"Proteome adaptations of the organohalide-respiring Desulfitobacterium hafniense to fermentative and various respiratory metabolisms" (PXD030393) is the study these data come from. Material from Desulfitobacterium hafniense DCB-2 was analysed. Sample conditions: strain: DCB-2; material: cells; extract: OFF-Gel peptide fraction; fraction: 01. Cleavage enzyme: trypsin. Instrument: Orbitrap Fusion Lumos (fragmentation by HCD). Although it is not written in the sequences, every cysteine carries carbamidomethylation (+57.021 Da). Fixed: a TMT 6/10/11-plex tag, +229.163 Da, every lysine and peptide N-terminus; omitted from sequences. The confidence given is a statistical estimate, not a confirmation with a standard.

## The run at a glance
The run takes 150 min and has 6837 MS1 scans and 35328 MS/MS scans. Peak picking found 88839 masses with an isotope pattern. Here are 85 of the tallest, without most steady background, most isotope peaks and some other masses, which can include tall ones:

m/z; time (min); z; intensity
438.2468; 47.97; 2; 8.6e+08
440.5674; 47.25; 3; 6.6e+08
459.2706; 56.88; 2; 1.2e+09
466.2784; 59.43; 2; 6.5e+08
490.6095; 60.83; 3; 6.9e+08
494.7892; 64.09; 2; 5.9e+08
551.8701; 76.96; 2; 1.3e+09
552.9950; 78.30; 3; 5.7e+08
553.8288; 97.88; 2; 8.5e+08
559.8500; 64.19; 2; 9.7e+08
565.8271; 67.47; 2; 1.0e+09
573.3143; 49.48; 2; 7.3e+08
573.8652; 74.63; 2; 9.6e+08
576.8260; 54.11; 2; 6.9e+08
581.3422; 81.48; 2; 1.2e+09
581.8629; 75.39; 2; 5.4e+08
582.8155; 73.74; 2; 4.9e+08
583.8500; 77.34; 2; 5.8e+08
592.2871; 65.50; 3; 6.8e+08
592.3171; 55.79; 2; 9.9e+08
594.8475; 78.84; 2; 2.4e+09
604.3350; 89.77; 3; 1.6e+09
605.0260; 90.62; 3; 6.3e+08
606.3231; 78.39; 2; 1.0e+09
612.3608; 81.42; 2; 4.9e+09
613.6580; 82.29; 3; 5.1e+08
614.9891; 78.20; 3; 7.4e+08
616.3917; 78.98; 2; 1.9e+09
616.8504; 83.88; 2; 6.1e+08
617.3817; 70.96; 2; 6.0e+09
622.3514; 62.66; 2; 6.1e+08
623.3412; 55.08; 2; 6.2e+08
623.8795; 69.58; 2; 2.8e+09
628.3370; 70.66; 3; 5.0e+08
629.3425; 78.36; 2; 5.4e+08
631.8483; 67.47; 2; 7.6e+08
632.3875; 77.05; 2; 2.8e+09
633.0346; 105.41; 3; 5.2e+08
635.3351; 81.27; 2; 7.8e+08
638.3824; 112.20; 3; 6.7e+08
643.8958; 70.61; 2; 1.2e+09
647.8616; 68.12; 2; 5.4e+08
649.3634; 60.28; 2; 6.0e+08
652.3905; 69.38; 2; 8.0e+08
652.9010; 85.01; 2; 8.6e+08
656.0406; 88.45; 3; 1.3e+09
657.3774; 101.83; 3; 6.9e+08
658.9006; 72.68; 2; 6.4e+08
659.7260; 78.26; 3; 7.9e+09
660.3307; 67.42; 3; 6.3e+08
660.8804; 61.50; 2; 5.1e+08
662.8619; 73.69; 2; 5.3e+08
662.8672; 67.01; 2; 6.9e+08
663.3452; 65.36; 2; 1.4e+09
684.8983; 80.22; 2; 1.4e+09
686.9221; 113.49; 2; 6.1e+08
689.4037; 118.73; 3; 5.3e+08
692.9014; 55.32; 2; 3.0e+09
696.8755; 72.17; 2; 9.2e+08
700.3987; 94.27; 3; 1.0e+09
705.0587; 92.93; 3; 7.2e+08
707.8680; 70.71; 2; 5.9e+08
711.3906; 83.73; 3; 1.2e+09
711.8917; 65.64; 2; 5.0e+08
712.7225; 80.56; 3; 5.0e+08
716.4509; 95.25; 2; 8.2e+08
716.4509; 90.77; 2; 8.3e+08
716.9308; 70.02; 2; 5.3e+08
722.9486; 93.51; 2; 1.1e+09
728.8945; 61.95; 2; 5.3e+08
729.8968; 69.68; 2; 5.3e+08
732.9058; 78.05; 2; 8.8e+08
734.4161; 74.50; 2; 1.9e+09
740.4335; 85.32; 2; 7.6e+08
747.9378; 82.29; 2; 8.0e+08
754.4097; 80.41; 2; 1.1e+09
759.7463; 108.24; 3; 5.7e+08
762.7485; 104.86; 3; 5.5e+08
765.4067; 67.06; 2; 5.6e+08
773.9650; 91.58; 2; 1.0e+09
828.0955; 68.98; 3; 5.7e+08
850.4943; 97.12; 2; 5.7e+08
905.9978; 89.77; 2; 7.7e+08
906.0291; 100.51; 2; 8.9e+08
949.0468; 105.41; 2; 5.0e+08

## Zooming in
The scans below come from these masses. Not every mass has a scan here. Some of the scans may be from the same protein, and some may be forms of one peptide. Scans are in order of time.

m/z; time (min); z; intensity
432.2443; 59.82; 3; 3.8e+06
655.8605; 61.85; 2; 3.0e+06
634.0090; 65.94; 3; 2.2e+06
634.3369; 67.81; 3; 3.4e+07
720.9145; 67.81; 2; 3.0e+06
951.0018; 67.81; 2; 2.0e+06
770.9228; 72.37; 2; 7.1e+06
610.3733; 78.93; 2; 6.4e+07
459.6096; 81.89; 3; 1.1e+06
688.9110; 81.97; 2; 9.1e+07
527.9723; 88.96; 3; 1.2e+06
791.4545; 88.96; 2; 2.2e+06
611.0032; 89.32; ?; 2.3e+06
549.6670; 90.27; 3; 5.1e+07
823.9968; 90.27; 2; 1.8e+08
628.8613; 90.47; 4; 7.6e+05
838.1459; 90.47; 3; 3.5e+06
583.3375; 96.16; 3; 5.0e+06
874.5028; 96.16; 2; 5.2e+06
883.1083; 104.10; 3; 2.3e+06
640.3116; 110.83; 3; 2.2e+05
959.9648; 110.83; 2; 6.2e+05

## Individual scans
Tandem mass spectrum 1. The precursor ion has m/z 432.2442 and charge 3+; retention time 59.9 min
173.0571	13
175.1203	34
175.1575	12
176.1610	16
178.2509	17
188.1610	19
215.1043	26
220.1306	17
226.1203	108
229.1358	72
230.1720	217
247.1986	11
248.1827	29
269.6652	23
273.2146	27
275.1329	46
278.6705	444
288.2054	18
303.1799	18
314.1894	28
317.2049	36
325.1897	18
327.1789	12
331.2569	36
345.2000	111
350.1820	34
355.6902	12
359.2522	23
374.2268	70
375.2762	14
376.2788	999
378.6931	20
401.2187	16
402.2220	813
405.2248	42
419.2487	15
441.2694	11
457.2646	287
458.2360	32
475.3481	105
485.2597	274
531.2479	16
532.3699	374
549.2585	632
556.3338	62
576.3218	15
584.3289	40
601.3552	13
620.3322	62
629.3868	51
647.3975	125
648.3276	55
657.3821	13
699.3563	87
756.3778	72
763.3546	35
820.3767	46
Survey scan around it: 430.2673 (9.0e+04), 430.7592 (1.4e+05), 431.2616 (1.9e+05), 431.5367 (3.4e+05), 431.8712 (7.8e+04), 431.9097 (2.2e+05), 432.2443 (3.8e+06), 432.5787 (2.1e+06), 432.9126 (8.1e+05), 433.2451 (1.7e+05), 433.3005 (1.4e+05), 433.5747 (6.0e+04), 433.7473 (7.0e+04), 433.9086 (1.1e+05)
What each peak is:
- 376.2788: y1
- 475.3481: y2
- 532.3699: y3
- 647.3975: y4
- 345.2000: b1
- 402.2220: b2
- 549.2585: b3
- 648.3276: b4
- 763.3546: b5
- 820.3767: b6
- 359.2522: y1-17
- 629.3868: y4-18
- 485.2597: b3-64
- 531.2479: b3-18
- 584.3289: b4-64
- 699.3563: b5-64
- 756.3778: b6-64
- 317.2049: a1
- 374.2268: a2
- 620.3322: a4
- 173.0571: int(DG)
- 215.1043: int(VD)
- 230.1720: tag ion
Candidate: DGM(ox)VDGVK
Match probability: 99%
From: Urocanate reductase (Dhaf_3960, B8FSI5)

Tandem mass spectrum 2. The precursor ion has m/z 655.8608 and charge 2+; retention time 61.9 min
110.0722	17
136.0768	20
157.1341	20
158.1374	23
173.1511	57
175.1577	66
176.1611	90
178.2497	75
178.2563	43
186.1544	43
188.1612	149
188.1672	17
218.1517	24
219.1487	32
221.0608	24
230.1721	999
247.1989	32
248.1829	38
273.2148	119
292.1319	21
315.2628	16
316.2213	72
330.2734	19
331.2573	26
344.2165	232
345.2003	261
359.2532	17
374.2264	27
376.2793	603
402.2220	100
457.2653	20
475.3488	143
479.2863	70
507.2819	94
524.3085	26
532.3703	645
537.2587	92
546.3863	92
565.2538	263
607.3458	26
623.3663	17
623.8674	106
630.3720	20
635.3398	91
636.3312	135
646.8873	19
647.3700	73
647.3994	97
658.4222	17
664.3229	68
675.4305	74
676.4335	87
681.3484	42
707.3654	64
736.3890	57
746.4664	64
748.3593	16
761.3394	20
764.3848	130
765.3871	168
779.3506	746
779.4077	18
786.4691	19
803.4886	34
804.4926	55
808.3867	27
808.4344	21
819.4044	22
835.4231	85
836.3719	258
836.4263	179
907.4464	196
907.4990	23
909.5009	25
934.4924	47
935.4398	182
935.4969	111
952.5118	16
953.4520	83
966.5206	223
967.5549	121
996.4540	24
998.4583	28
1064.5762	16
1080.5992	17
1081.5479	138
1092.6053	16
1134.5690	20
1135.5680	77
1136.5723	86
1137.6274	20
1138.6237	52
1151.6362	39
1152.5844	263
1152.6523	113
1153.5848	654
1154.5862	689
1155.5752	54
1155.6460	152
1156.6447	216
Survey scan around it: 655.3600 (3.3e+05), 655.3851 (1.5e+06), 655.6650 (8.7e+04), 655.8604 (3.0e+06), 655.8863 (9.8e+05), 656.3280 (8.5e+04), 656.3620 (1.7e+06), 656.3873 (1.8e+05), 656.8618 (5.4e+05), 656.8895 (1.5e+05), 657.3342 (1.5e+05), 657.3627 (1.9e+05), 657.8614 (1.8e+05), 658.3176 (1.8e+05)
Compared with scan 1, this peptide measures about 16.00 Da heavier. The peaks in common include scan 1's b1, b2, y1, y2, y3 and y4. Shifted by that mass: scan 1's b3 to 565.2538, b4 to 664.3229, b5 to 779.3506, b6 to 836.3719.
What each peak is:
- 376.2793: y1
- 475.3488: y2
- 532.3703: y3
- 647.3994: y4
- 746.4664: y5
- 909.5009: y6
- 966.5206: y7
- 345.2003: b1
- 402.2220: b2
- 565.2538: b3
- 664.3229: b4
- 779.3506: b5
- 836.3719: b6
- 935.4398: b7
- 359.2532: y1-17
- 630.3720: y4-17
- 761.3394: b5-18
- 374.2264: a2
- 537.2587: a3
- 636.3312: a4
- 907.4464: a7
- 230.1721: tag ion
Candidate: DGM(diox)VDGVK
Match probability: 90%
From: Urocanate reductase (Dhaf_3960, B8FSI5)

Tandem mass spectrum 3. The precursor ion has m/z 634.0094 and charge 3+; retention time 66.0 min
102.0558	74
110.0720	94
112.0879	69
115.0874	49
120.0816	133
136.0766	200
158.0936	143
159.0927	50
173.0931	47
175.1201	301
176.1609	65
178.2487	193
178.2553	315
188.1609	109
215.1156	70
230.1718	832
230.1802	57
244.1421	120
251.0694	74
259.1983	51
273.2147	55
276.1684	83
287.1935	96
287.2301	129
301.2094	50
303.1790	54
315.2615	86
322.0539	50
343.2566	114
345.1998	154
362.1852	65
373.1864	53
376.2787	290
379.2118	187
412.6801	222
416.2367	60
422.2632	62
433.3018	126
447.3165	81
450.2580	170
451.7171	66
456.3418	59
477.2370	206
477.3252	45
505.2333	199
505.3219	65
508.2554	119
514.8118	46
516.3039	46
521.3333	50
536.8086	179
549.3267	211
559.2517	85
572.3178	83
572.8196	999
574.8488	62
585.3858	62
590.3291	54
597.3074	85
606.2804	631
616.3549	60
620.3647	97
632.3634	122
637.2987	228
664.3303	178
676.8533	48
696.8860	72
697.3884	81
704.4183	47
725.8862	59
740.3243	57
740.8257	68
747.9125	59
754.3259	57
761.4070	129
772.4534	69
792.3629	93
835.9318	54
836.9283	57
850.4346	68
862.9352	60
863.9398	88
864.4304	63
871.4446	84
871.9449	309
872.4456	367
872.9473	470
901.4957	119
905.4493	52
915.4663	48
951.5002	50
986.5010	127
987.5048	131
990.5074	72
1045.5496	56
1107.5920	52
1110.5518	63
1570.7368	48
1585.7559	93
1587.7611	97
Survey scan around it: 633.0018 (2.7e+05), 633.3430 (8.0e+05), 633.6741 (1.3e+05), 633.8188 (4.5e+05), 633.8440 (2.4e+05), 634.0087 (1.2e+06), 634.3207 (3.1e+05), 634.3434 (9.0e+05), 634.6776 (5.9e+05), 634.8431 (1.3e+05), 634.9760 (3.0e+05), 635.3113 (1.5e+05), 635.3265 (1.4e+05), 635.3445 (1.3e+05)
What each peak is:
- 175.1201: y1
- 379.2118: y3
- 508.2554: y4
- 637.2987: y5
- 725.8862: y11^2
- 287.1935: b1
- 450.2580: b2
- 549.3267: b3
- 620.3647: b4
- 574.8488: b7^2
- 632.3634: b8^2
- 696.8860: b9^2
- 761.4070: b10^2
- 158.0936: y1-17
- 215.1156: y2-17
- 362.1852: y3-17
- 259.1983: a1
- 422.2632: a2
- 521.3333: a3
- 102.0558: E immonium
- 112.0879: R-17 immonium
- 120.0816: F immonium
- 136.0766: Y immonium
- 230.1718: tag ion
- 697.3884: b9^2 iso1
Candidate: GYVANGKDEEFGR
Match probability: 99%
From: Urocanate reductase (Dhaf_3960, B8FSI5)

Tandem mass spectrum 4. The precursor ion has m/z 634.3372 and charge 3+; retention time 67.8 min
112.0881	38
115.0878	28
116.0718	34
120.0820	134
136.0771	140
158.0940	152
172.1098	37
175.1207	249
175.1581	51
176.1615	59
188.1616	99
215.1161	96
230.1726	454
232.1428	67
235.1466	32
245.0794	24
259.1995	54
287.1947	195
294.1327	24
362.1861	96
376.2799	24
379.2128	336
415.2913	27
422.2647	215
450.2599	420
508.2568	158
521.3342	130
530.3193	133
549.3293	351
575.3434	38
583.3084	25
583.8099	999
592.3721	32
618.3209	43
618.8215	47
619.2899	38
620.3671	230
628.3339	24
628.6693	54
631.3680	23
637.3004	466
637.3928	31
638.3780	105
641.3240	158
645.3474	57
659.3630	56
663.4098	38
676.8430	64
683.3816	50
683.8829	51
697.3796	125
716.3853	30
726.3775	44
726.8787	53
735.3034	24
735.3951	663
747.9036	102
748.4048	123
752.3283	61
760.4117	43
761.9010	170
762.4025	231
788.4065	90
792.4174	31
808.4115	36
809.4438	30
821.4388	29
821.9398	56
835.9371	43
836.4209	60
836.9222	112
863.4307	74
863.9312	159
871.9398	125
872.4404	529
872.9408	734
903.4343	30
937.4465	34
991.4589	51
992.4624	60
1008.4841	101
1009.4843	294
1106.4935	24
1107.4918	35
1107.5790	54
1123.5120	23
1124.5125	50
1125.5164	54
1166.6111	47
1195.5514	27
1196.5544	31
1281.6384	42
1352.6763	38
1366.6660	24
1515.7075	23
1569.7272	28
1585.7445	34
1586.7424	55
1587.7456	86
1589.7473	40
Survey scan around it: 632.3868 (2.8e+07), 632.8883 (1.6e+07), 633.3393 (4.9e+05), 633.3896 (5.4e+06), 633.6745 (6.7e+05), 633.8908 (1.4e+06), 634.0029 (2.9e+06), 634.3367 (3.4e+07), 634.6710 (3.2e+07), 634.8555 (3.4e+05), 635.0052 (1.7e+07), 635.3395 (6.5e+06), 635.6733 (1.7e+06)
Relative to scan 3, the neutral mass is about 0.98 Da heavier. Shared peaks include scan 3's b1, b2, b3, b4, y1, y3, y4 and y5. Moved by the same mass, divided by the ion's charge: that scan's b7^2 to 575.3434, b9^2 to 697.3796, b10^2 to 761.9010, y11^2 to 726.3775.
What each peak is:
- 175.1207: y1
- 232.1428: y2
- 379.2128: y3
- 508.2568: y4
- 637.3004: y5
- 752.3283: y6
- 1166.6111: y8
- 583.8099: y8^2
- 1281.6384: y9
- 641.3240: y9^2
- 1352.6763: y10
- 676.8430: y10^2
- 726.3775: y11^2
- 287.1947: b1
- 450.2599: b2
- 549.3293: b3
- 620.3671: b4
- 735.3951: b5
- 792.4174: b6
- 575.3434: b7^2
- 697.3796: b9^2
- 761.9010: b10^2
- 158.0940: y1-17
- 215.1161: y2-17
- 362.1861: y3-17
- 619.2899: y5-18
- 735.3034: y6-17
- 259.1995: a1
- 422.2647: a2
- 521.3342: a3
- 592.3721: a4
- 628.3339: p-18^3
- 245.0794: int(DE)
- 415.2913: int(GK)
- 530.3193: int(N(deam)GK)
- 645.3474: int(N(deam)GKD)
- 659.3630: int(GKDE)
- 112.0881: R-17 immonium
- 120.0820: F immonium
- 136.0771: Y immonium
- 230.1726: tag ion
- 726.8787: y11^2 iso1
- 762.4025: b10^2 iso1
Candidate: GYVAN(deam)GKDEEFGR
Match probability: 99%
From: Urocanate reductase (Dhaf_3960, B8FSI5)

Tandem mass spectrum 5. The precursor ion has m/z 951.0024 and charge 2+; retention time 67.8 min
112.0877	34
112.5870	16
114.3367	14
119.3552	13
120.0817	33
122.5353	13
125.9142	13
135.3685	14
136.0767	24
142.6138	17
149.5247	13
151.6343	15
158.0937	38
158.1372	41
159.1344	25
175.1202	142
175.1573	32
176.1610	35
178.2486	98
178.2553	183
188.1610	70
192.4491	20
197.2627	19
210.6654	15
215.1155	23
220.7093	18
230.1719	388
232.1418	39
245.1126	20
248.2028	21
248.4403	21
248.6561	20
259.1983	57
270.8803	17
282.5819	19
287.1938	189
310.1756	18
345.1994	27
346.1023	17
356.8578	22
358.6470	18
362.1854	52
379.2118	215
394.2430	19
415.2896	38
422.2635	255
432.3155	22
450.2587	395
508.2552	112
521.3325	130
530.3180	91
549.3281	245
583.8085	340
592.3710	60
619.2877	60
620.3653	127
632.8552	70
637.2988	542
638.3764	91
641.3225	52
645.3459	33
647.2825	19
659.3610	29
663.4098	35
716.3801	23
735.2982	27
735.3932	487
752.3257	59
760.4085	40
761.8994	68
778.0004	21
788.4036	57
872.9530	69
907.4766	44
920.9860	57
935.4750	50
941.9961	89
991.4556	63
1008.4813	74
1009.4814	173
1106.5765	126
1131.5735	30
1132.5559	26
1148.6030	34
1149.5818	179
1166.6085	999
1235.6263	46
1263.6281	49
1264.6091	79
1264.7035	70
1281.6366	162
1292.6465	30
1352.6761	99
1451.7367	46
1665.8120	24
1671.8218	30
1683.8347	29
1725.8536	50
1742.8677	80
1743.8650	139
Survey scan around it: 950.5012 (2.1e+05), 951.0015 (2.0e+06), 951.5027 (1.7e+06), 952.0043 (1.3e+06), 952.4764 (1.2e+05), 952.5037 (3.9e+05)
Same neutral mass as scan 4, in a different charge state and at about the same time. The peaks in common include that scan's y4, y5, y6, y8, y8^2, y9, y9^2 and y10.
What each peak is:
- 175.1202: y1
- 232.1418: y2
- 379.2118: y3
- 508.2552: y4
- 637.2988: y5
- 752.3257: y6
- 1166.6085: y8
- 583.8085: y8^2
- 1281.6366: y9
- 641.3225: y9^2
- 1352.6761: y10
- 1451.7367: y11
- 287.1938: b1
- 450.2587: b2
- 549.3281: b3
- 620.3653: b4
- 735.3932: b5
- 1264.7035: b8
- 632.8552: b8^2
- 761.8994: b10^2
- 158.0937: y1-17
- 215.1155: y2-17
- 362.1854: y3-17
- 619.2877: y5-18
- 735.2982: y6-17
- 1148.6030: y8-18
- 1149.5818: y8-17
- 1263.6281: y9-18
- 1264.6091: y9-17
- 259.1983: a1
- 422.2635: a2
- 521.3325: a3
- 592.3710: a4
- 941.9961: p-18^2
- 415.2896: int(GK)
- 530.3180: int(N(deam)GK)
- 645.3459: int(N(deam)GKD)
- 659.3610: int(GKDE)
- 112.0877: R-17 immonium
- 120.0817: F immonium
- 136.0767: Y immonium
- 230.1719: tag ion
Candidate: GYVAN(deam)GKDEEFGR
Match probability: 99%
From: Urocanate reductase (Dhaf_3960, B8FSI5)

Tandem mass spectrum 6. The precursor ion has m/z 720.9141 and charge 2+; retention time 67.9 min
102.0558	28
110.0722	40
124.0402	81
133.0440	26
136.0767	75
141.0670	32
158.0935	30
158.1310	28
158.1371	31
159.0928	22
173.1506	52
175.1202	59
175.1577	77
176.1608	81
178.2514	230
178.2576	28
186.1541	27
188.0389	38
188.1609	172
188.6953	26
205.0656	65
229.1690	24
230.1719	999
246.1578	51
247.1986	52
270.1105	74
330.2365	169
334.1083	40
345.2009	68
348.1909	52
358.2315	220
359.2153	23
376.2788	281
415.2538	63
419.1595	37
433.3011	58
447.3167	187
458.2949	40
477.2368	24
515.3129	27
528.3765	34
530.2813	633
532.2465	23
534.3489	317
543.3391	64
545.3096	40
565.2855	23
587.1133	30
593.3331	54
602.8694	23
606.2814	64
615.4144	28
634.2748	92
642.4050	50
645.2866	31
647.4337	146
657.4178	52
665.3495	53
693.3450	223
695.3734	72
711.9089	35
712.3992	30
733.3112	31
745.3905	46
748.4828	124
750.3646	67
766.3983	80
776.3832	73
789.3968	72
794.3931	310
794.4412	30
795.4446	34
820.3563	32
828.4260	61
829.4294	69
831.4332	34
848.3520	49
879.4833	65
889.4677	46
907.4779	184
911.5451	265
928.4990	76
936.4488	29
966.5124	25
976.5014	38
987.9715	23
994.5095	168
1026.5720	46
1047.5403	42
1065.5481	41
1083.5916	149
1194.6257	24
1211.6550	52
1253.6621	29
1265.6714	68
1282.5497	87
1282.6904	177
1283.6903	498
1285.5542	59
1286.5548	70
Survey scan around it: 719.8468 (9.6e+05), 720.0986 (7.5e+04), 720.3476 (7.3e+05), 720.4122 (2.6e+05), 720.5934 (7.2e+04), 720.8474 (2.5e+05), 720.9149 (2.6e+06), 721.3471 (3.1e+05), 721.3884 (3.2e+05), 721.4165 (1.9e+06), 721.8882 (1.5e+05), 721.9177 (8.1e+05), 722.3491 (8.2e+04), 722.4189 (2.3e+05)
What each peak is:
- 376.2788: y1
- 447.3167: y2
- 534.3489: y3
- 647.4337: y4
- 748.4828: y5
- 911.5451: y6
- 1026.5720: y7
- 1083.5916: y8
- 358.2315: b1
- 415.2538: b2
- 530.2813: b3
- 693.3450: b4
- 794.3931: b5
- 907.4779: b6
- 994.5095: b7
- 1065.5481: b8
- 776.3832: b5-18
- 889.4677: b6-18
- 976.5014: b7-18
- 1047.5403: b8-18
- 330.2365: a1
- 665.3495: a4
- 766.3983: a5
- 879.4833: a6
- 966.5124: a7
- 711.9089: p-18^2
- 712.3992: p-17^2
- 136.0767: Y immonium
- 230.1719: tag ion
Candidate: QGDYTISAK
Match probability: 99%
From: Urocanate reductase (Dhaf_3960, B8FSI5)

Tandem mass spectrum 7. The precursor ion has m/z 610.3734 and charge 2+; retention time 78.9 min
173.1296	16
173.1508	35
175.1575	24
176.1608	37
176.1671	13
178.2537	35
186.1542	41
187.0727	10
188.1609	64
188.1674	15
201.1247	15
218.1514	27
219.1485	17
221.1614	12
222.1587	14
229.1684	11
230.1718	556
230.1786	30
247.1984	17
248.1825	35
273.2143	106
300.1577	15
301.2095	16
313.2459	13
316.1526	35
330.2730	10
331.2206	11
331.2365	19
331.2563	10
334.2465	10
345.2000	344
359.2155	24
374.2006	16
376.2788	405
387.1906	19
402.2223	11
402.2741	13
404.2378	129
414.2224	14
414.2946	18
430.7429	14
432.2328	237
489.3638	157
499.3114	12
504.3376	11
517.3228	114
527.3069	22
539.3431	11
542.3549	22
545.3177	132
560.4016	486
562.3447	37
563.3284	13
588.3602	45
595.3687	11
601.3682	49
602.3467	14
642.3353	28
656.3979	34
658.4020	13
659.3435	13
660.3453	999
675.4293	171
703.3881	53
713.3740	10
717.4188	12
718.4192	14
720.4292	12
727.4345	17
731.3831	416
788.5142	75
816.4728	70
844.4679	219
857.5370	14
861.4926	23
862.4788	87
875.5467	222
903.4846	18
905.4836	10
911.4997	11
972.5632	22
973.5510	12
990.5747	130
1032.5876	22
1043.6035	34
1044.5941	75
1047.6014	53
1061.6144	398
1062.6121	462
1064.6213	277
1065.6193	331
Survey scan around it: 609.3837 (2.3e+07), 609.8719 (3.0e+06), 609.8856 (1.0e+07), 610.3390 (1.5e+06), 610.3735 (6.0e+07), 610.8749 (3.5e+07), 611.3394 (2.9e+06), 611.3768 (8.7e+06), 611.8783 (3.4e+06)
What each peak is:
- 376.2788: y1
- 489.3638: y2
- 560.4016: y3
- 675.4293: y4
- 788.5142: y5
- 875.5467: y6
- 345.2000: b1
- 432.2328: b2
- 545.3177: b3
- 660.3453: b4
- 731.3831: b5
- 844.4679: b6
- 658.4020: y4-17
- 857.5370: y6-18
- 414.2224: b2-18
- 527.3069: b3-18
- 642.3353: b4-18
- 713.3740: b5-18
- 404.2378: a2
- 517.3228: a3
- 703.3881: a5
- 816.4728: a6
- 601.3682: p-18^2
- 173.1296: int(SL-28)
- 187.0727: int(DA)
- 201.1247: int(SL)
- 300.1577: int(LDA)
- 316.1526: int(SLD)
- 387.1906: int(SLDA)
- 230.1718: tag ion
Candidate: DSLDALK
Match probability: 50%
Other contenders: DSIDAIK (50%)
From: a variant or close relative of Urocanate reductase (Dhaf_3960, B8FSI5)

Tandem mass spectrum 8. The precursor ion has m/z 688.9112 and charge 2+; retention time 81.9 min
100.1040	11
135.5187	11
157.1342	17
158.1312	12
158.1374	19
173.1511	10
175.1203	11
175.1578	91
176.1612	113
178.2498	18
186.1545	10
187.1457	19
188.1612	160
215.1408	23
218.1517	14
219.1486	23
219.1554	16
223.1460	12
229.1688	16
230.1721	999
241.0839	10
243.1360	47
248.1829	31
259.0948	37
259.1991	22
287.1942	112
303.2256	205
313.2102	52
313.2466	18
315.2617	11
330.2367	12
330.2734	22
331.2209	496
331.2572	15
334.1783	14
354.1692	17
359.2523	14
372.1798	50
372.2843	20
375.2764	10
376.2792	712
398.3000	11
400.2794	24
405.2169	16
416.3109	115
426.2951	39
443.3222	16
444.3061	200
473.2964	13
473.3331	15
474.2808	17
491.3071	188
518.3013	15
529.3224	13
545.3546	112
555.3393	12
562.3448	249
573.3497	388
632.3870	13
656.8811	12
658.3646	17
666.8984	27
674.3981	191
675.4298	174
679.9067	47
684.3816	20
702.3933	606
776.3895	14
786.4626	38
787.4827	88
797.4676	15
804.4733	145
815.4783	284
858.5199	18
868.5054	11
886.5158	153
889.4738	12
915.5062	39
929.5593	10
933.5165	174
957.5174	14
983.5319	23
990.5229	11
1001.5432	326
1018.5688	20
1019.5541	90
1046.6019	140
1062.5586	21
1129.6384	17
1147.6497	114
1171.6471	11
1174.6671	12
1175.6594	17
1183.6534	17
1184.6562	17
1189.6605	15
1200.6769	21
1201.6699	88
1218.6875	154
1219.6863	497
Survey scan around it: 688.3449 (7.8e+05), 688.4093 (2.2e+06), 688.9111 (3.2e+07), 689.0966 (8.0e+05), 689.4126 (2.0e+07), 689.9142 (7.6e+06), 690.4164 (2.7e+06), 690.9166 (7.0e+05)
What each peak is:
- 376.2792: y1
- 491.3071: y2
- 562.3448: y3
- 675.4298: y4
- 804.4733: y5
- 933.5165: y6
- 1046.6019: y7
- 331.2209: b1
- 444.3061: b2
- 573.3497: b3
- 702.3933: b4
- 815.4783: b5
- 886.5158: b6
- 1001.5432: b7
- 359.2523: y1-17
- 473.2964: y2-18
- 474.2808: y2-17
- 786.4626: y5-18
- 915.5062: y6-18
- 426.2951: b2-18
- 555.3393: b3-18
- 684.3816: b4-18
- 797.4676: b5-18
- 868.5054: b6-18
- 983.5319: b7-18
- 303.2256: a1
- 416.3109: a2
- 545.3546: a3
- 674.3981: a4
- 787.4827: a5
- 858.5199: a6
- 679.9067: p-18^2
- 215.1408: int(IE-28)
- 241.0839: int(EE-18)
- 243.1360: int(IE)
- 259.0948: int(EE)
- 354.1692: int(IEE-18)
- 372.1798: int(IEE)
- 230.1721: tag ion
Candidate: TIEELADK
Match probability: 99%
From: Urocanate reductase (Dhaf_3960, B8FSI5)

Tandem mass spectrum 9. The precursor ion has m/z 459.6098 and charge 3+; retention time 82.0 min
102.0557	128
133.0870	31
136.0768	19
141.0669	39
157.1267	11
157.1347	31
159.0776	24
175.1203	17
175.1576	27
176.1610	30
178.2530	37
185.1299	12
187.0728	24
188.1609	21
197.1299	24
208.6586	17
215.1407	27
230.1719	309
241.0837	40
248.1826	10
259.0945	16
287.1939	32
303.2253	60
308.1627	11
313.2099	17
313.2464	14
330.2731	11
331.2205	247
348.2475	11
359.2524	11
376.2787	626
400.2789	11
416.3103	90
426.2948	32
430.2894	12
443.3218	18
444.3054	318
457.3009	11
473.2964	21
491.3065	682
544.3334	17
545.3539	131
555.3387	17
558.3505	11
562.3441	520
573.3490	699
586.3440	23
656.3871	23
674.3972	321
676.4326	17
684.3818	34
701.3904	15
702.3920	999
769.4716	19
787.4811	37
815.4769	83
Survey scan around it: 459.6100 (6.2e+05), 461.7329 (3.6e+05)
The same neutral mass as scan 8, in a different charge state and at about the same time. Shared peaks include that scan's b1, b2, b3, b4, b5, y1, y2 and y3.
What each peak is:
- 376.2787: y1
- 491.3065: y2
- 562.3441: y3
- 331.2205: b1
- 444.3054: b2
- 573.3490: b3
- 702.3920: b4
- 815.4769: b5
- 359.2524: y1-17
- 473.2964: y2-18
- 544.3334: y3-18
- 426.2948: b2-18
- 555.3387: b3-18
- 684.3818: b4-18
- 303.2253: a1
- 416.3103: a2
- 545.3539: a3
- 674.3972: a4
- 787.4811: a5
- 157.1347: int(LA-28)
- 159.0776: int(AD-28)
- 185.1299: int(LA)
- 187.0728: int(AD)
- 241.0837: int(EE-18)
- 259.0945: int(EE)
- 102.0557: E immonium
- 230.1719: tag ion
Candidate: TIEELADK
Match probability: 99%
From: Urocanate reductase (Dhaf_3960, B8FSI5)

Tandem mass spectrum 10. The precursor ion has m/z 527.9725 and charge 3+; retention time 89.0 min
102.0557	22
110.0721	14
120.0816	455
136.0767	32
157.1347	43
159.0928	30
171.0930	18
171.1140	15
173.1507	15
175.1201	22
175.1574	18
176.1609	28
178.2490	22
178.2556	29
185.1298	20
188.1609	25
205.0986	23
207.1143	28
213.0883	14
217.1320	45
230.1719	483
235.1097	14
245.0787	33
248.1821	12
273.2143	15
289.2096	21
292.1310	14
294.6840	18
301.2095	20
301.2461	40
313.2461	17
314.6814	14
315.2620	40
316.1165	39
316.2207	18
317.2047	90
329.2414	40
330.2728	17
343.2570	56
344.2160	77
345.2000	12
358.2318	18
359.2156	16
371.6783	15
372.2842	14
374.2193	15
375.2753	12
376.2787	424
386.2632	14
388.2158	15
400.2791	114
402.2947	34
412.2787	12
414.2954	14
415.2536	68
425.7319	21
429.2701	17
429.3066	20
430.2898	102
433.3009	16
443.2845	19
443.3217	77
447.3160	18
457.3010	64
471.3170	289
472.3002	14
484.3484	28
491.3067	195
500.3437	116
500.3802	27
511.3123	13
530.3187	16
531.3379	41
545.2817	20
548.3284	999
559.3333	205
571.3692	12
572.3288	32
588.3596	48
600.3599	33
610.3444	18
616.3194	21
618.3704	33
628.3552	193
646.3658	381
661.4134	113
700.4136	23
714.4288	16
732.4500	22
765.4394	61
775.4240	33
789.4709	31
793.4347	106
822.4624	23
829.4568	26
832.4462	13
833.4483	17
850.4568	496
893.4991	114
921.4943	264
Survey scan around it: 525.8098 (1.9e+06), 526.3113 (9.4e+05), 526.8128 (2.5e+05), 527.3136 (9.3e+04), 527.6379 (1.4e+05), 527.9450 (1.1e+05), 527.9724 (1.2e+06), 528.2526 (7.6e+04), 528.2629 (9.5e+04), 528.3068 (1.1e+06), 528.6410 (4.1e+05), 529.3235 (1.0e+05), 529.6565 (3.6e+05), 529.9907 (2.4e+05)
What each peak is:
- 376.2787: y1
- 491.3067: y2
- 548.3284: y3
- 661.4134: y4
- 732.4500: y5
- 789.4709: y6
- 317.2047: b1
- 430.2898: b2
- 559.3333: b3
- 646.3658: b4
- 793.4347: b5
- 850.4568: b6
- 921.4943: b7
- 530.3187: y3-18
- 412.2787: b2-18
- 628.3552: b4-18
- 775.4240: b5-18
- 832.4462: b6-18
- 289.2096: a1
- 402.2947: a2
- 531.3379: a3
- 618.3704: a4
- 765.4394: a5
- 822.4624: a6
- 893.4991: a7
- 157.1347: int(AI-28)
- 171.1140: int(IG)
- 185.1298: int(AI)
- 205.0986: int(FG)
- 207.1143: int(SF-28)
- 235.1097: int(SF)
- 292.1310: int(SFG)
- 102.0557: E immonium
- 120.0816: F immonium
- 230.1719: tag ion
Candidate: SIESFGAIGDK
Match probability: 99%
From: Urocanate reductase (Dhaf_3960, B8FSI5)

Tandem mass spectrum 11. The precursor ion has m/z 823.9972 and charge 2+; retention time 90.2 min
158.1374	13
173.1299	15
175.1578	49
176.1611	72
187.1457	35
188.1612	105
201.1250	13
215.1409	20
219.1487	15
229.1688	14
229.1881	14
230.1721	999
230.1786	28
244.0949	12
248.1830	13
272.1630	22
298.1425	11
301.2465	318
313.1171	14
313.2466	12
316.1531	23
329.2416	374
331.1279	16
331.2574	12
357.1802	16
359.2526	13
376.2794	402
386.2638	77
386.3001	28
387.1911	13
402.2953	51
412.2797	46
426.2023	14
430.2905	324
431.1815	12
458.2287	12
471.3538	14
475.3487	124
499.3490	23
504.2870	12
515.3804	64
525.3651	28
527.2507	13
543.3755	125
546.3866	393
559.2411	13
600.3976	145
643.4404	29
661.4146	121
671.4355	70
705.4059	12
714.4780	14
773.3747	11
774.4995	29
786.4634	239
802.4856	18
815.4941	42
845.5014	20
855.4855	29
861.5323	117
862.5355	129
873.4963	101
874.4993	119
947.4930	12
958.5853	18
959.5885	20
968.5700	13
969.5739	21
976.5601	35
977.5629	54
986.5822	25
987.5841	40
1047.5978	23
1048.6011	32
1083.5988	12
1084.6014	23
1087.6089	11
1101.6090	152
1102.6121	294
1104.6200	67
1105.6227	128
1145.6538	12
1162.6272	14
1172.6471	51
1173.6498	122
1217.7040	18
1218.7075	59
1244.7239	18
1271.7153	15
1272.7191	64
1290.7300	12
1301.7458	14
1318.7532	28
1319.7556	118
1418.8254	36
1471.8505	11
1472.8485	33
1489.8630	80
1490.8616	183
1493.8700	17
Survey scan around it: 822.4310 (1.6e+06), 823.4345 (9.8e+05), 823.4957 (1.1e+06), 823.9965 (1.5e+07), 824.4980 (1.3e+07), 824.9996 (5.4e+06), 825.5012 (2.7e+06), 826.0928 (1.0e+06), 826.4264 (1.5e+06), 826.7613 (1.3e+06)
What each peak is:
- 376.2794: y1
- 475.3487: y2
- 546.3866: y3
- 661.4146: y4
- 774.4995: y5
- 861.5323: y6
- 976.5601: y7
- 1047.5978: y8
- 1104.6200: y9
- 1217.7040: y10
- 1318.7532: y11
- 329.2416: b1
- 430.2905: b2
- 543.3755: b3
- 600.3976: b4
- 671.4355: b5
- 786.4634: b6
- 873.4963: b7
- 986.5822: b8
- 1101.6090: b9
- 1172.6471: b10
- 1271.7153: b11
- 359.2526: y1-17
- 412.2797: b2-18
- 525.3651: b3-18
- 855.4855: b7-18
- 968.5700: b8-18
- 1083.5988: b9-18
- 301.2465: a1
- 402.2953: a2
- 515.3804: a3
- 643.4404: a5
- 845.5014: a7
- 958.5853: a8
- 173.1299: int(SI-28)
- 187.1457: int(TL-28)
- 201.1250: int(SI)
- 215.1409: int(TL)
- 244.0949: int(GAD)
- 272.1630: int(TLG)
- 298.1425: int(DSI-18)
- 316.1531: int(DSI)
- 331.1279: int(GADS)
- 357.1802: int(LGAD)
- 387.1911: int(ADSI)
- 431.1815: int(DSID)
- 230.1721: tag ion
- 862.5355: y6 iso1
- 959.5885: a8 iso1
Candidate: VTLGADSIDAVK
Match probability: 99%
From: Urocanate reductase (Dhaf_3960, B8FSI5)

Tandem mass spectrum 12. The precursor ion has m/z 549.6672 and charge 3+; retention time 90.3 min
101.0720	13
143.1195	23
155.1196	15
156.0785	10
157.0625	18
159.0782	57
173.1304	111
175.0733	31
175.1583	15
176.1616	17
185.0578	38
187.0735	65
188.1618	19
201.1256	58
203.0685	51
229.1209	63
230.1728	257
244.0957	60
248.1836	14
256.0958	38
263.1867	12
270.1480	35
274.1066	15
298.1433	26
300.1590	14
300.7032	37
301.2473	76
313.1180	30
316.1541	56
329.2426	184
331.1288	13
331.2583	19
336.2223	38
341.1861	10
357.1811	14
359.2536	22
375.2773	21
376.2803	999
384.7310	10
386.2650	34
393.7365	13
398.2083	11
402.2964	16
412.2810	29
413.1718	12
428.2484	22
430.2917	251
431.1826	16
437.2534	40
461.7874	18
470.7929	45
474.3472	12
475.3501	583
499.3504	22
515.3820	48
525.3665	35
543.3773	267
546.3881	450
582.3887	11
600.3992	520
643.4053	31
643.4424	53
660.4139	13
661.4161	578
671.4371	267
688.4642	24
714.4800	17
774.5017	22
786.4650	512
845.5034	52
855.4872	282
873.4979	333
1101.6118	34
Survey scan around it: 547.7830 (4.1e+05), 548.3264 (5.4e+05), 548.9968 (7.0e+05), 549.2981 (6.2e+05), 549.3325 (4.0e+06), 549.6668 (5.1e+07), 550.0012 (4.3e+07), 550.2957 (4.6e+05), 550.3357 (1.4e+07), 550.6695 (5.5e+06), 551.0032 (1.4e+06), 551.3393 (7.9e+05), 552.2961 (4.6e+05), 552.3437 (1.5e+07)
Same neutral mass as scan 11, in a different charge state and at about the same time. The peaks in common include scan 11's b6, b7, b9, y1, y2, y3, y4 and y5.
What each peak is:
- 376.2803: y1
- 475.3501: y2
- 546.3881: y3
- 661.4161: y4
- 774.5017: y5
- 329.2426: b1
- 430.2917: b2
- 543.3773: b3
- 600.3992: b4
- 671.4371: b5
- 786.4650: b6
- 873.4979: b7
- 1101.6118: b9
- 359.2536: y1-17
- 643.4053: y4-18
- 412.2810: b2-18
- 525.3665: b3-18
- 582.3887: b4-18
- 855.4872: b7-18
- 301.2473: a1
- 402.2964: a2
- 515.3820: a3
- 643.4424: a5
- 845.5034: a7
- 159.0782: int(AD-28)
- 173.1304: int(SI-28)
- 175.0733: int(DS-28)
- 185.0578: int(DS-18)
- 187.0735: int(AD)
- 201.1256: int(SI)
- 203.0685: int(DS)
- 229.1209: int(ID)
- 244.0957: int(GAD)
- 256.0958: int(ADS-18)
- 274.1066: int(ADS)
- 298.1433: int(DSI-18)
- 300.1590: int(IDA)
- 316.1541: int(DSI)
- 331.1288: int(GADS)
- 357.1811: int(LGAD)
- 431.1826: int(DSID)
- 230.1728: tag ion
Candidate: VTLGADSIDAVK
Match probability: 99%
From: Urocanate reductase (Dhaf_3960, B8FSI5)

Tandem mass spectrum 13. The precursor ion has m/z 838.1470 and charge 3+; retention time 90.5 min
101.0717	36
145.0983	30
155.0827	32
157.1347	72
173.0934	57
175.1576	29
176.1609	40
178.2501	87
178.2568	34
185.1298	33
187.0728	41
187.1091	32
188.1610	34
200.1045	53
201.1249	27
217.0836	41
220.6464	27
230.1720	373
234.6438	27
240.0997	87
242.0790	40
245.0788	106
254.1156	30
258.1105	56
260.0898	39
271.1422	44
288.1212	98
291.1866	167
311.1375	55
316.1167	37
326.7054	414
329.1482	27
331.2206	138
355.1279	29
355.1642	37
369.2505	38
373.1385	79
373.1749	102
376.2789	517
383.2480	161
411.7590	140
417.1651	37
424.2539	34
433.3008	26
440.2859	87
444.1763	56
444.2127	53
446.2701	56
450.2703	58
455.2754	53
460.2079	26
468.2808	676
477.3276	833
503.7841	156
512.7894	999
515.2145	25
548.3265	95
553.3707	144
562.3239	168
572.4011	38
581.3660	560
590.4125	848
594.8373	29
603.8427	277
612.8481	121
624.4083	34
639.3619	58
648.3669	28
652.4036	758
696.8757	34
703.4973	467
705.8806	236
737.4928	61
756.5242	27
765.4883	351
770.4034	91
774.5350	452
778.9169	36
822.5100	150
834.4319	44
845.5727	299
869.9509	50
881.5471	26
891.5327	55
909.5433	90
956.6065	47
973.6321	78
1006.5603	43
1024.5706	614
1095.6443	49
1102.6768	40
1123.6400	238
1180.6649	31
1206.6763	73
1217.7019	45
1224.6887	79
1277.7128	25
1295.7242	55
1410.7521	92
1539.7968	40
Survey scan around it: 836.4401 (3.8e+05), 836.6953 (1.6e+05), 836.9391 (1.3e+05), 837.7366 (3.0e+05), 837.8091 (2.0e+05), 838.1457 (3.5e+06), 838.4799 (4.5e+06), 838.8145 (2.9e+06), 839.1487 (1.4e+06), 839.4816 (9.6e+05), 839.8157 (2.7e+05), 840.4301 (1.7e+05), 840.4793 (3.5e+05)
What each peak is:
- 376.2789: y1
- 477.3276: y2
- 590.4125: y3
- 703.4973: y4
- 774.5350: y5
- 845.5727: y6
- 973.6321: y7
- 1102.6768: y8
- 1217.7019: y9
- 331.2206: b1
- 468.2808: b2
- 234.6438: b2^2
- 581.3660: b3
- 291.1866: b3^2
- 652.4036: b4
- 326.7054: b4^2
- 765.4883: b5
- 383.2480: b5^2
- 822.5100: b6
- 411.7590: b6^2
- 909.5433: b7
- 455.2754: b7^2
- 1024.5706: b8
- 512.7894: b8^2
- 1123.6400: b9
- 562.3239: b9^2
- 1224.6887: b10
- 612.8481: b10^2
- 1295.7242: b11
- 648.3669: b11^2
- 1410.7521: b12
- 705.8806: b12^2
- 1539.7968: b13
- 770.4034: b13^2
- 834.4319: b14^2
- 869.9509: b15^2
- 572.4011: y3-18
- 756.5242: y5-18
- 956.6065: y7-17
- 450.2703: b2-18
- 891.5327: b7-18
- 446.2701: b7-18^2
- 1006.5603: b8-18
- 503.7841: b8-18^2
- 1206.6763: b10-18
- 603.8427: b10-18^2
- 1277.7128: b11-18
- 639.3619: b11-18^2
- 696.8757: b12-18^2
- 440.2859: a2
- 553.3707: a3
- 624.4083: a4
- 737.4928: a5
- 881.5471: a7
- 1095.6443: a9
- 145.0983: int(TA-28)
- 155.0827: int(TA-18)
- 157.1347: int(IA-28)
- 173.0934: int(TA)
- 185.1298: int(IA)
- 187.0728: int(AD)
- 200.1045: int(QA)
- 201.1249: int(VT)
- 217.0836: int(DE-28)
- 240.0997: int(EQ-18)
- 242.0790: int(GSD-18)
- 245.0788: int(DE)
- 258.1105: int(EQ)
- 260.0898: int(GSD)
- 271.1422: int(QAA)
- 288.1212: int(TAD)
- 311.1375: int(EQA-18)
- 316.1167: int(ADE)
- 329.1482: int(EQA)
- 355.1279: int(DEQ-18)
- 369.2505: int(AAIL)
- 373.1385: int(DEQ)
- 373.1749: int(LGSD)
- 417.1651: int(TADE)
- 444.1763: int(ADEQ)
- 101.0717: Q immonium
- 230.1720: tag ion
Candidate: THIALGSDVTADEQAAILTK
Match probability: 99%
From: Urocanate reductase (Dhaf_3960, B8FSI5)

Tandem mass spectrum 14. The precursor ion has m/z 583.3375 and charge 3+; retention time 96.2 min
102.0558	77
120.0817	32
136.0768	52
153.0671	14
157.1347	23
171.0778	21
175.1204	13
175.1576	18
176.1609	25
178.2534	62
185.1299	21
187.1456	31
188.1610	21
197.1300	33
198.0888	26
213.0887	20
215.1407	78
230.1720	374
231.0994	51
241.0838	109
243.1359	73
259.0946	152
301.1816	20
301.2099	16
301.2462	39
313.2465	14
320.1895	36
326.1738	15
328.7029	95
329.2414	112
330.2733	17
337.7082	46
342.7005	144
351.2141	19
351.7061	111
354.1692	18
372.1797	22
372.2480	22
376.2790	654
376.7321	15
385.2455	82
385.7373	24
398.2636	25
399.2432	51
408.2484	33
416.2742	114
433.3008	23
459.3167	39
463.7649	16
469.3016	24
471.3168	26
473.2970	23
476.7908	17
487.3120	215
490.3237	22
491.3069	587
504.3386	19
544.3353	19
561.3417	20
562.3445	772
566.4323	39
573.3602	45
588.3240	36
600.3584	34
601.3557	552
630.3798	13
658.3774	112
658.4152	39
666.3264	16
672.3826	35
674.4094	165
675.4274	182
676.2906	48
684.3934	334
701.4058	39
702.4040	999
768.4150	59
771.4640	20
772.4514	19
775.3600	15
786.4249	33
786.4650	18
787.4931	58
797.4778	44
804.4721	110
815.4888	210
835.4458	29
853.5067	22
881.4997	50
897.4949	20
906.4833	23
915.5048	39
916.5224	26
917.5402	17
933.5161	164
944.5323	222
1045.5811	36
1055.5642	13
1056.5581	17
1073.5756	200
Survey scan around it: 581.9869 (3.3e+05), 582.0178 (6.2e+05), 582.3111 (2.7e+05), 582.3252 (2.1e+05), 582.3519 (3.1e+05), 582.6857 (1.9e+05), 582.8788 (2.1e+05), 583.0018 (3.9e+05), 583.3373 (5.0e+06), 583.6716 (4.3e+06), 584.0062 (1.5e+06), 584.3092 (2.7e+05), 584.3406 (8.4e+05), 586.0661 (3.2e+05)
Against scan 8, the neutral mass is about 371.18 Da heavier. Shared peaks include scan 8's y1, y2, y3, y4, y5 and y6. Shifted by that mass: scan 8's b1 to 702.4040 (b5 here), b2 to 815.4888 (b6 here), b3 to 944.5323 (b7 here), b4 to 1073.5756 (b8 here).
What each peak is:
- 376.2790: y1
- 491.3069: y2
- 562.3445: y3
- 675.4274: y4
- 804.4721: y5
- 933.5161: y6
- 329.2414: b1
- 416.2742: b2
- 487.3120: b3
- 601.3557: b4
- 702.4040: b5
- 815.4888: b6
- 944.5323: b7
- 1073.5756: b8
- 473.2970: y2-18
- 544.3353: y3-18
- 786.4650: y5-18
- 915.5048: y6-18
- 398.2636: b2-18
- 469.3016: b3-18
- 684.3934: b5-18
- 797.4778: b6-18
- 1055.5642: b8-18
- 1056.5581: b8-17
- 301.2462: a1
- 459.3167: a3
- 573.3602: a4
- 674.4094: a5
- 787.4931: a6
- 1045.5811: a8
- 157.1347: int(LA-28)
- 185.1299: int(LA)
- 187.1456: int(TI-28)
- 197.1300: int(TI-18)
- 215.1407: int(TI)
- 231.0994: int(EE-28)
- 241.0838: int(EE-18)
- 243.1359: int(IE)
- 259.0946: int(EE)
- 354.1692: int(IEE-18)
- 372.1797: int(IEE)
- 102.0558: E immonium
- 230.1720: tag ion
Candidate: VSANTIEELADK
Match probability: 99%
From: Urocanate reductase (Dhaf_3960, B8FSI5)

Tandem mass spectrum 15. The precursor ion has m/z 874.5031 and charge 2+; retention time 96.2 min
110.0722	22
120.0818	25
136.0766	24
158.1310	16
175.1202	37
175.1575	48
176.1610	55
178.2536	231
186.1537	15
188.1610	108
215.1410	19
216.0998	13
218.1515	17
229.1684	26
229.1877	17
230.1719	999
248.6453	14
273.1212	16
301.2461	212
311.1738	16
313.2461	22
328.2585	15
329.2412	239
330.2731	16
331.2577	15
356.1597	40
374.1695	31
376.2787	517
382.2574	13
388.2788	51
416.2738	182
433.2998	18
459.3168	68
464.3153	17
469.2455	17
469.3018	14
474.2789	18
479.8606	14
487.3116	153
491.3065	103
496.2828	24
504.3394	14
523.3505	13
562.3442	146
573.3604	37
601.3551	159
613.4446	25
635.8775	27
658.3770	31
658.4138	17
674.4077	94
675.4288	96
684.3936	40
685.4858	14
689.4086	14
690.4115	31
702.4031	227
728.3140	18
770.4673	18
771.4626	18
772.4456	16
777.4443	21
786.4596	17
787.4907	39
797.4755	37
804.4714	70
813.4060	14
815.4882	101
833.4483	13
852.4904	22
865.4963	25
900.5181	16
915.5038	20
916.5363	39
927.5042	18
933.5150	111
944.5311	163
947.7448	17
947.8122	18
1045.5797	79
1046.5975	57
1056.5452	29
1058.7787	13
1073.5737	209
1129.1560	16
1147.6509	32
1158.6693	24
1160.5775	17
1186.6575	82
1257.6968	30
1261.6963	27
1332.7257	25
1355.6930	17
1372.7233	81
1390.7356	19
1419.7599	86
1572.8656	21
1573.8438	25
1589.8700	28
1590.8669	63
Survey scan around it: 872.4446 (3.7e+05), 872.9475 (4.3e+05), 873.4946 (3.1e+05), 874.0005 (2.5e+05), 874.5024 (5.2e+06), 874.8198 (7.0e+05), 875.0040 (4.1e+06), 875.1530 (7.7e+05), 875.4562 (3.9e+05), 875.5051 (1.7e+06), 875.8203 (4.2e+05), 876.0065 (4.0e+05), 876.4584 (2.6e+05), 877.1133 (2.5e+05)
The same neutral mass as scan 14, in a different charge state and at about the same time. The peaks in common include that scan's b7, b8, y1, y2, y3, y4, y5 and y6.
What each peak is:
- 376.2787: y1
- 491.3065: y2
- 562.3442: y3
- 675.4288: y4
- 804.4714: y5
- 933.5150: y6
- 1046.5975: y7
- 1147.6509: y8
- 1261.6963: y9
- 1332.7257: y10
- 1419.7599: y11
- 329.2412: b1
- 416.2738: b2
- 487.3116: b3
- 601.3551: b4
- 702.4031: b5
- 815.4882: b6
- 944.5311: b7
- 1073.5737: b8
- 1186.6575: b9
- 1257.6968: b10
- 1372.7233: b11
- 474.2789: y2-17
- 786.4596: y5-18
- 915.5038: y6-18
- 469.3018: b3-18
- 684.3936: b5-18
- 797.4755: b6-18
- 927.5042: b7-17
- 1056.5452: b8-17
- 1355.6930: b11-17
- 301.2461: a1
- 388.2788: a2
- 459.3168: a3
- 573.3604: a4
- 674.4077: a5
- 787.4907: a6
- 916.5363: a7
- 1045.5797: a8
- 1158.6693: a9
- 865.4963: p-18^2
- 215.1410: int(TI)
- 216.0998: int(NT)
- 273.1212: int(SAN)
- 374.1695: int(SANT)
- 230.1719: tag ion
Candidate: VSANTIEELADK
Match probability: 99%
From: Urocanate reductase (Dhaf_3960, B8FSI5)

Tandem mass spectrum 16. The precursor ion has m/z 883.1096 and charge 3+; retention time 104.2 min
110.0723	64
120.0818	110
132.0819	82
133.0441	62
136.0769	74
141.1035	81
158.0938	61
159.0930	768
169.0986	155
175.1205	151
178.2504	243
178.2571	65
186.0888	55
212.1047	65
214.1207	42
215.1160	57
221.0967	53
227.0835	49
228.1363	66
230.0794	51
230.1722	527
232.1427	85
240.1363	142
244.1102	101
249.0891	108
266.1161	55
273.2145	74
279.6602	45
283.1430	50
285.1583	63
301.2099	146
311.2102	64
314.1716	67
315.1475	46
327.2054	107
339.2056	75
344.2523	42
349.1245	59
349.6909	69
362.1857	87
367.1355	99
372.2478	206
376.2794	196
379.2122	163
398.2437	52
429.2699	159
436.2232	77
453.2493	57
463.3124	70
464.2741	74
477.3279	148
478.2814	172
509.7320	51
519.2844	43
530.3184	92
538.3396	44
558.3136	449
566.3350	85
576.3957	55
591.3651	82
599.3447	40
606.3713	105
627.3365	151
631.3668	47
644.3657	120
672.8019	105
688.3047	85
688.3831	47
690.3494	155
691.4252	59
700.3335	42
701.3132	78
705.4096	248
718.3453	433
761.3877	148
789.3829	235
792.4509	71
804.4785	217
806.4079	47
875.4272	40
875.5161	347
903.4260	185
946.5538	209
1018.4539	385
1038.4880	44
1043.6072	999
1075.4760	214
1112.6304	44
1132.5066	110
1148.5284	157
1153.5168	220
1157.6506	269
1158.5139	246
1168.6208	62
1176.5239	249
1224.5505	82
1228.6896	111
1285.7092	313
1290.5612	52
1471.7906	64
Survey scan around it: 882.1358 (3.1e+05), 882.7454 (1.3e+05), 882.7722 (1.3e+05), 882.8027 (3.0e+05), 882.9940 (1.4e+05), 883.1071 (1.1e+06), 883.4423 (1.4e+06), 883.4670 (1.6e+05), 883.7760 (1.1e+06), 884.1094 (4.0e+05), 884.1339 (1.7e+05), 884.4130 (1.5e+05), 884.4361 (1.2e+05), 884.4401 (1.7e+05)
What each peak is:
- 175.1205: y1
- 232.1427: y2
- 379.2122: y3
- 478.2814: y4
- 591.3651: y5
- 705.4096: y6
- 804.4785: y7
- 875.5161: y8
- 946.5538: y9
- 1043.6072: y10
- 1157.6506: y11
- 1228.6896: y12
- 1285.7092: y13
- 1471.7906: y14
- 301.2099: b1
- 372.2478: b2
- 429.2699: b3
- 558.3136: b4
- 718.3453: b5
- 789.3829: b6
- 903.4260: b7
- 1018.4539: b8
- 1075.4760: b9
- 1176.5239: b10
- 158.0938: y1-17
- 215.1160: y2-17
- 362.1857: y3-17
- 688.3831: y6-17
- 700.3335: b5-18
- 1158.5139: b10-18
- 273.2145: a1
- 344.2523: a2
- 530.3184: a4
- 690.3494: a5
- 761.3877: a6
- 875.4272: a7
- 1148.5284: a10
- 141.1035: int(PA-28)
- 169.0986: int(PA)
- 186.0888: int(AN)
- 212.1047: int(NP)
- 214.1207: int(VN)
- 228.1363: int(NL)
- 230.0794: int(ND)
- 240.1363: int(PAA)
- 244.1102: int(WG)
- 283.1430: int(ANP)
- 285.1583: int(AVN)
- 315.1475: int(WGA)
- 327.2054: int(VNL)
- 339.2056: int(PAAV)
- 398.2437: int(AVNL)
- 453.2493: int(PAAVN)
- 566.3350: int(PAAVNL)
- 120.0818: F immonium
- 133.0441: C(cam) immonium
- 159.0930: W immonium
- 230.1722: tag ion
Candidate: AAGECANDGTWGANPAAVNLVFGR
Match probability: 99%
From: Urocanate reductase (Dhaf_3960, B8FSI5)

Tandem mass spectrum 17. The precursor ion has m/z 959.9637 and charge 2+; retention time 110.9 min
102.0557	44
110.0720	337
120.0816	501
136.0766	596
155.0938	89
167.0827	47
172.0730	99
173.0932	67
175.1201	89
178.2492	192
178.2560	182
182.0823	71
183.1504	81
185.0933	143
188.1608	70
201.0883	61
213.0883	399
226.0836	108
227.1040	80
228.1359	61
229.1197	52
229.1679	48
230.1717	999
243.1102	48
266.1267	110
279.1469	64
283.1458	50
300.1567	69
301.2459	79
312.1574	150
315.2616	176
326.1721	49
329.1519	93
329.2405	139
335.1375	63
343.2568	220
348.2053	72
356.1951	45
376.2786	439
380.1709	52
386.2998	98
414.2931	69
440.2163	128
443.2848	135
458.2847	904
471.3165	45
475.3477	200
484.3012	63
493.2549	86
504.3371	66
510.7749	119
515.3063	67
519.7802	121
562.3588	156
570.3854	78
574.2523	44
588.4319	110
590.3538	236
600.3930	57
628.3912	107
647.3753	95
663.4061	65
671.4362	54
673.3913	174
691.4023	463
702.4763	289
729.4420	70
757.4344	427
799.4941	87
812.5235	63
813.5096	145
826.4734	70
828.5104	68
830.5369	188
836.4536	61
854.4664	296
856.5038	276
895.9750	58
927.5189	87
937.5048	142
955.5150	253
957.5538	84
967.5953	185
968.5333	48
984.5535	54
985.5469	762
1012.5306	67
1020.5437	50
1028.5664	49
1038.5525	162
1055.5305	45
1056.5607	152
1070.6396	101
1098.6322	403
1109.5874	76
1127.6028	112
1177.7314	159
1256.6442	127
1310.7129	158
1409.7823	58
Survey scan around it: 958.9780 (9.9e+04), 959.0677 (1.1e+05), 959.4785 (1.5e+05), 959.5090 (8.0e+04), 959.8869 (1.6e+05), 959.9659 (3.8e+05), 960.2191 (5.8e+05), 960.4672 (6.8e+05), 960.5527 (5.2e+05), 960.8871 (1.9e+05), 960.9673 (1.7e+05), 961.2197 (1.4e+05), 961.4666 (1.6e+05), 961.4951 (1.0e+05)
What each peak is:
- 182.0823: y1
- 329.1519: y2
- 329.2405: b1
- 443.2848: b2
- 590.3538: b3
- 691.4023: b4
- 854.4664: b5
- 955.5150: b6
- 1056.5607: b7
- 1127.6028: b8
- 1256.6442: b9
- 673.3913: b4-18
- 836.4536: b5-18
- 937.5048: b6-18
- 1038.5525: b7-18
- 1109.5874: b8-18
- 301.2459: a1
- 562.3588: a3
- 663.4061: a4
- 826.4734: a5
- 927.5189: a6
- 1028.5664: a7
- 335.1375: int(NGY)
- 102.0557: E immonium
- 120.0816: F immonium
- 136.0766: Y immonium
- 230.1717: tag ion
Candidate: VNFTYTTAENGYFY
Match probability: 99%
From: Urocanate reductase (Dhaf_3960, B8FSI5)

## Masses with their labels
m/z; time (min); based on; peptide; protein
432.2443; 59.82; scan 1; DGM(ox)VDGVK; Urocanate reductase (B8FSI5)
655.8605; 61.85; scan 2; DGM(diox)VDGVK; Urocanate reductase (B8FSI5)
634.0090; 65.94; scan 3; GYVANGKDEEFGR; Urocanate reductase (B8FSI5)
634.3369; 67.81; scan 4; GYVAN(deam)GKDEEFGR; Urocanate reductase (B8FSI5)
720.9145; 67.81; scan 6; QGDYTISAK; Urocanate reductase (B8FSI5)
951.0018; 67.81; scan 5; GYVAN(deam)GKDEEFGR; Urocanate reductase (B8FSI5)
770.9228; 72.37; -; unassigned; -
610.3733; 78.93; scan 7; DSLDALK (I or L uncertain); a variant or close relative of Urocanate reductase (B8FSI5)
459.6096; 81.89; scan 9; TIEELADK; Urocanate reductase (B8FSI5)
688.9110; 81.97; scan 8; TIEELADK; Urocanate reductase (B8FSI5)
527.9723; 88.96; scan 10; SIESFGAIGDK; Urocanate reductase (B8FSI5)
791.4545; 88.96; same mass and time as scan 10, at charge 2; SIESFGAIGDK; Urocanate reductase (B8FSI5)
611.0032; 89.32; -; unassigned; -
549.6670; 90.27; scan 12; VTLGADSIDAVK; Urocanate reductase (B8FSI5)
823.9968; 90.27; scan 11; VTLGADSIDAVK; Urocanate reductase (B8FSI5)
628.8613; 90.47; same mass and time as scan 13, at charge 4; THIALGSDVTADEQAAILTK; Urocanate reductase (B8FSI5)
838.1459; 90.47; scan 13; THIALGSDVTADEQAAILTK; Urocanate reductase (B8FSI5)
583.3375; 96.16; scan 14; VSANTIEELADK; Urocanate reductase (B8FSI5)
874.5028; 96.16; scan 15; VSANTIEELADK; Urocanate reductase (B8FSI5)
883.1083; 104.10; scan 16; AAGECANDGTWGANPAAVNLVFGR; Urocanate reductase (B8FSI5)
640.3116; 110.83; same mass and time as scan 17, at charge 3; VNFTYTTAENGYFY; Urocanate reductase (B8FSI5)
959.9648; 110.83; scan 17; VNFTYTTAENGYFY; Urocanate reductase (B8FSI5)

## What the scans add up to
- Scans 1, 2, 3, 4, 5, 6, 7, 8, 9, 10, 11, 12, 13, 14, 15, 16 and 17: 11 peptides of Urocanate reductase (Dhaf_3960, B8FSI5) or of its close relatives.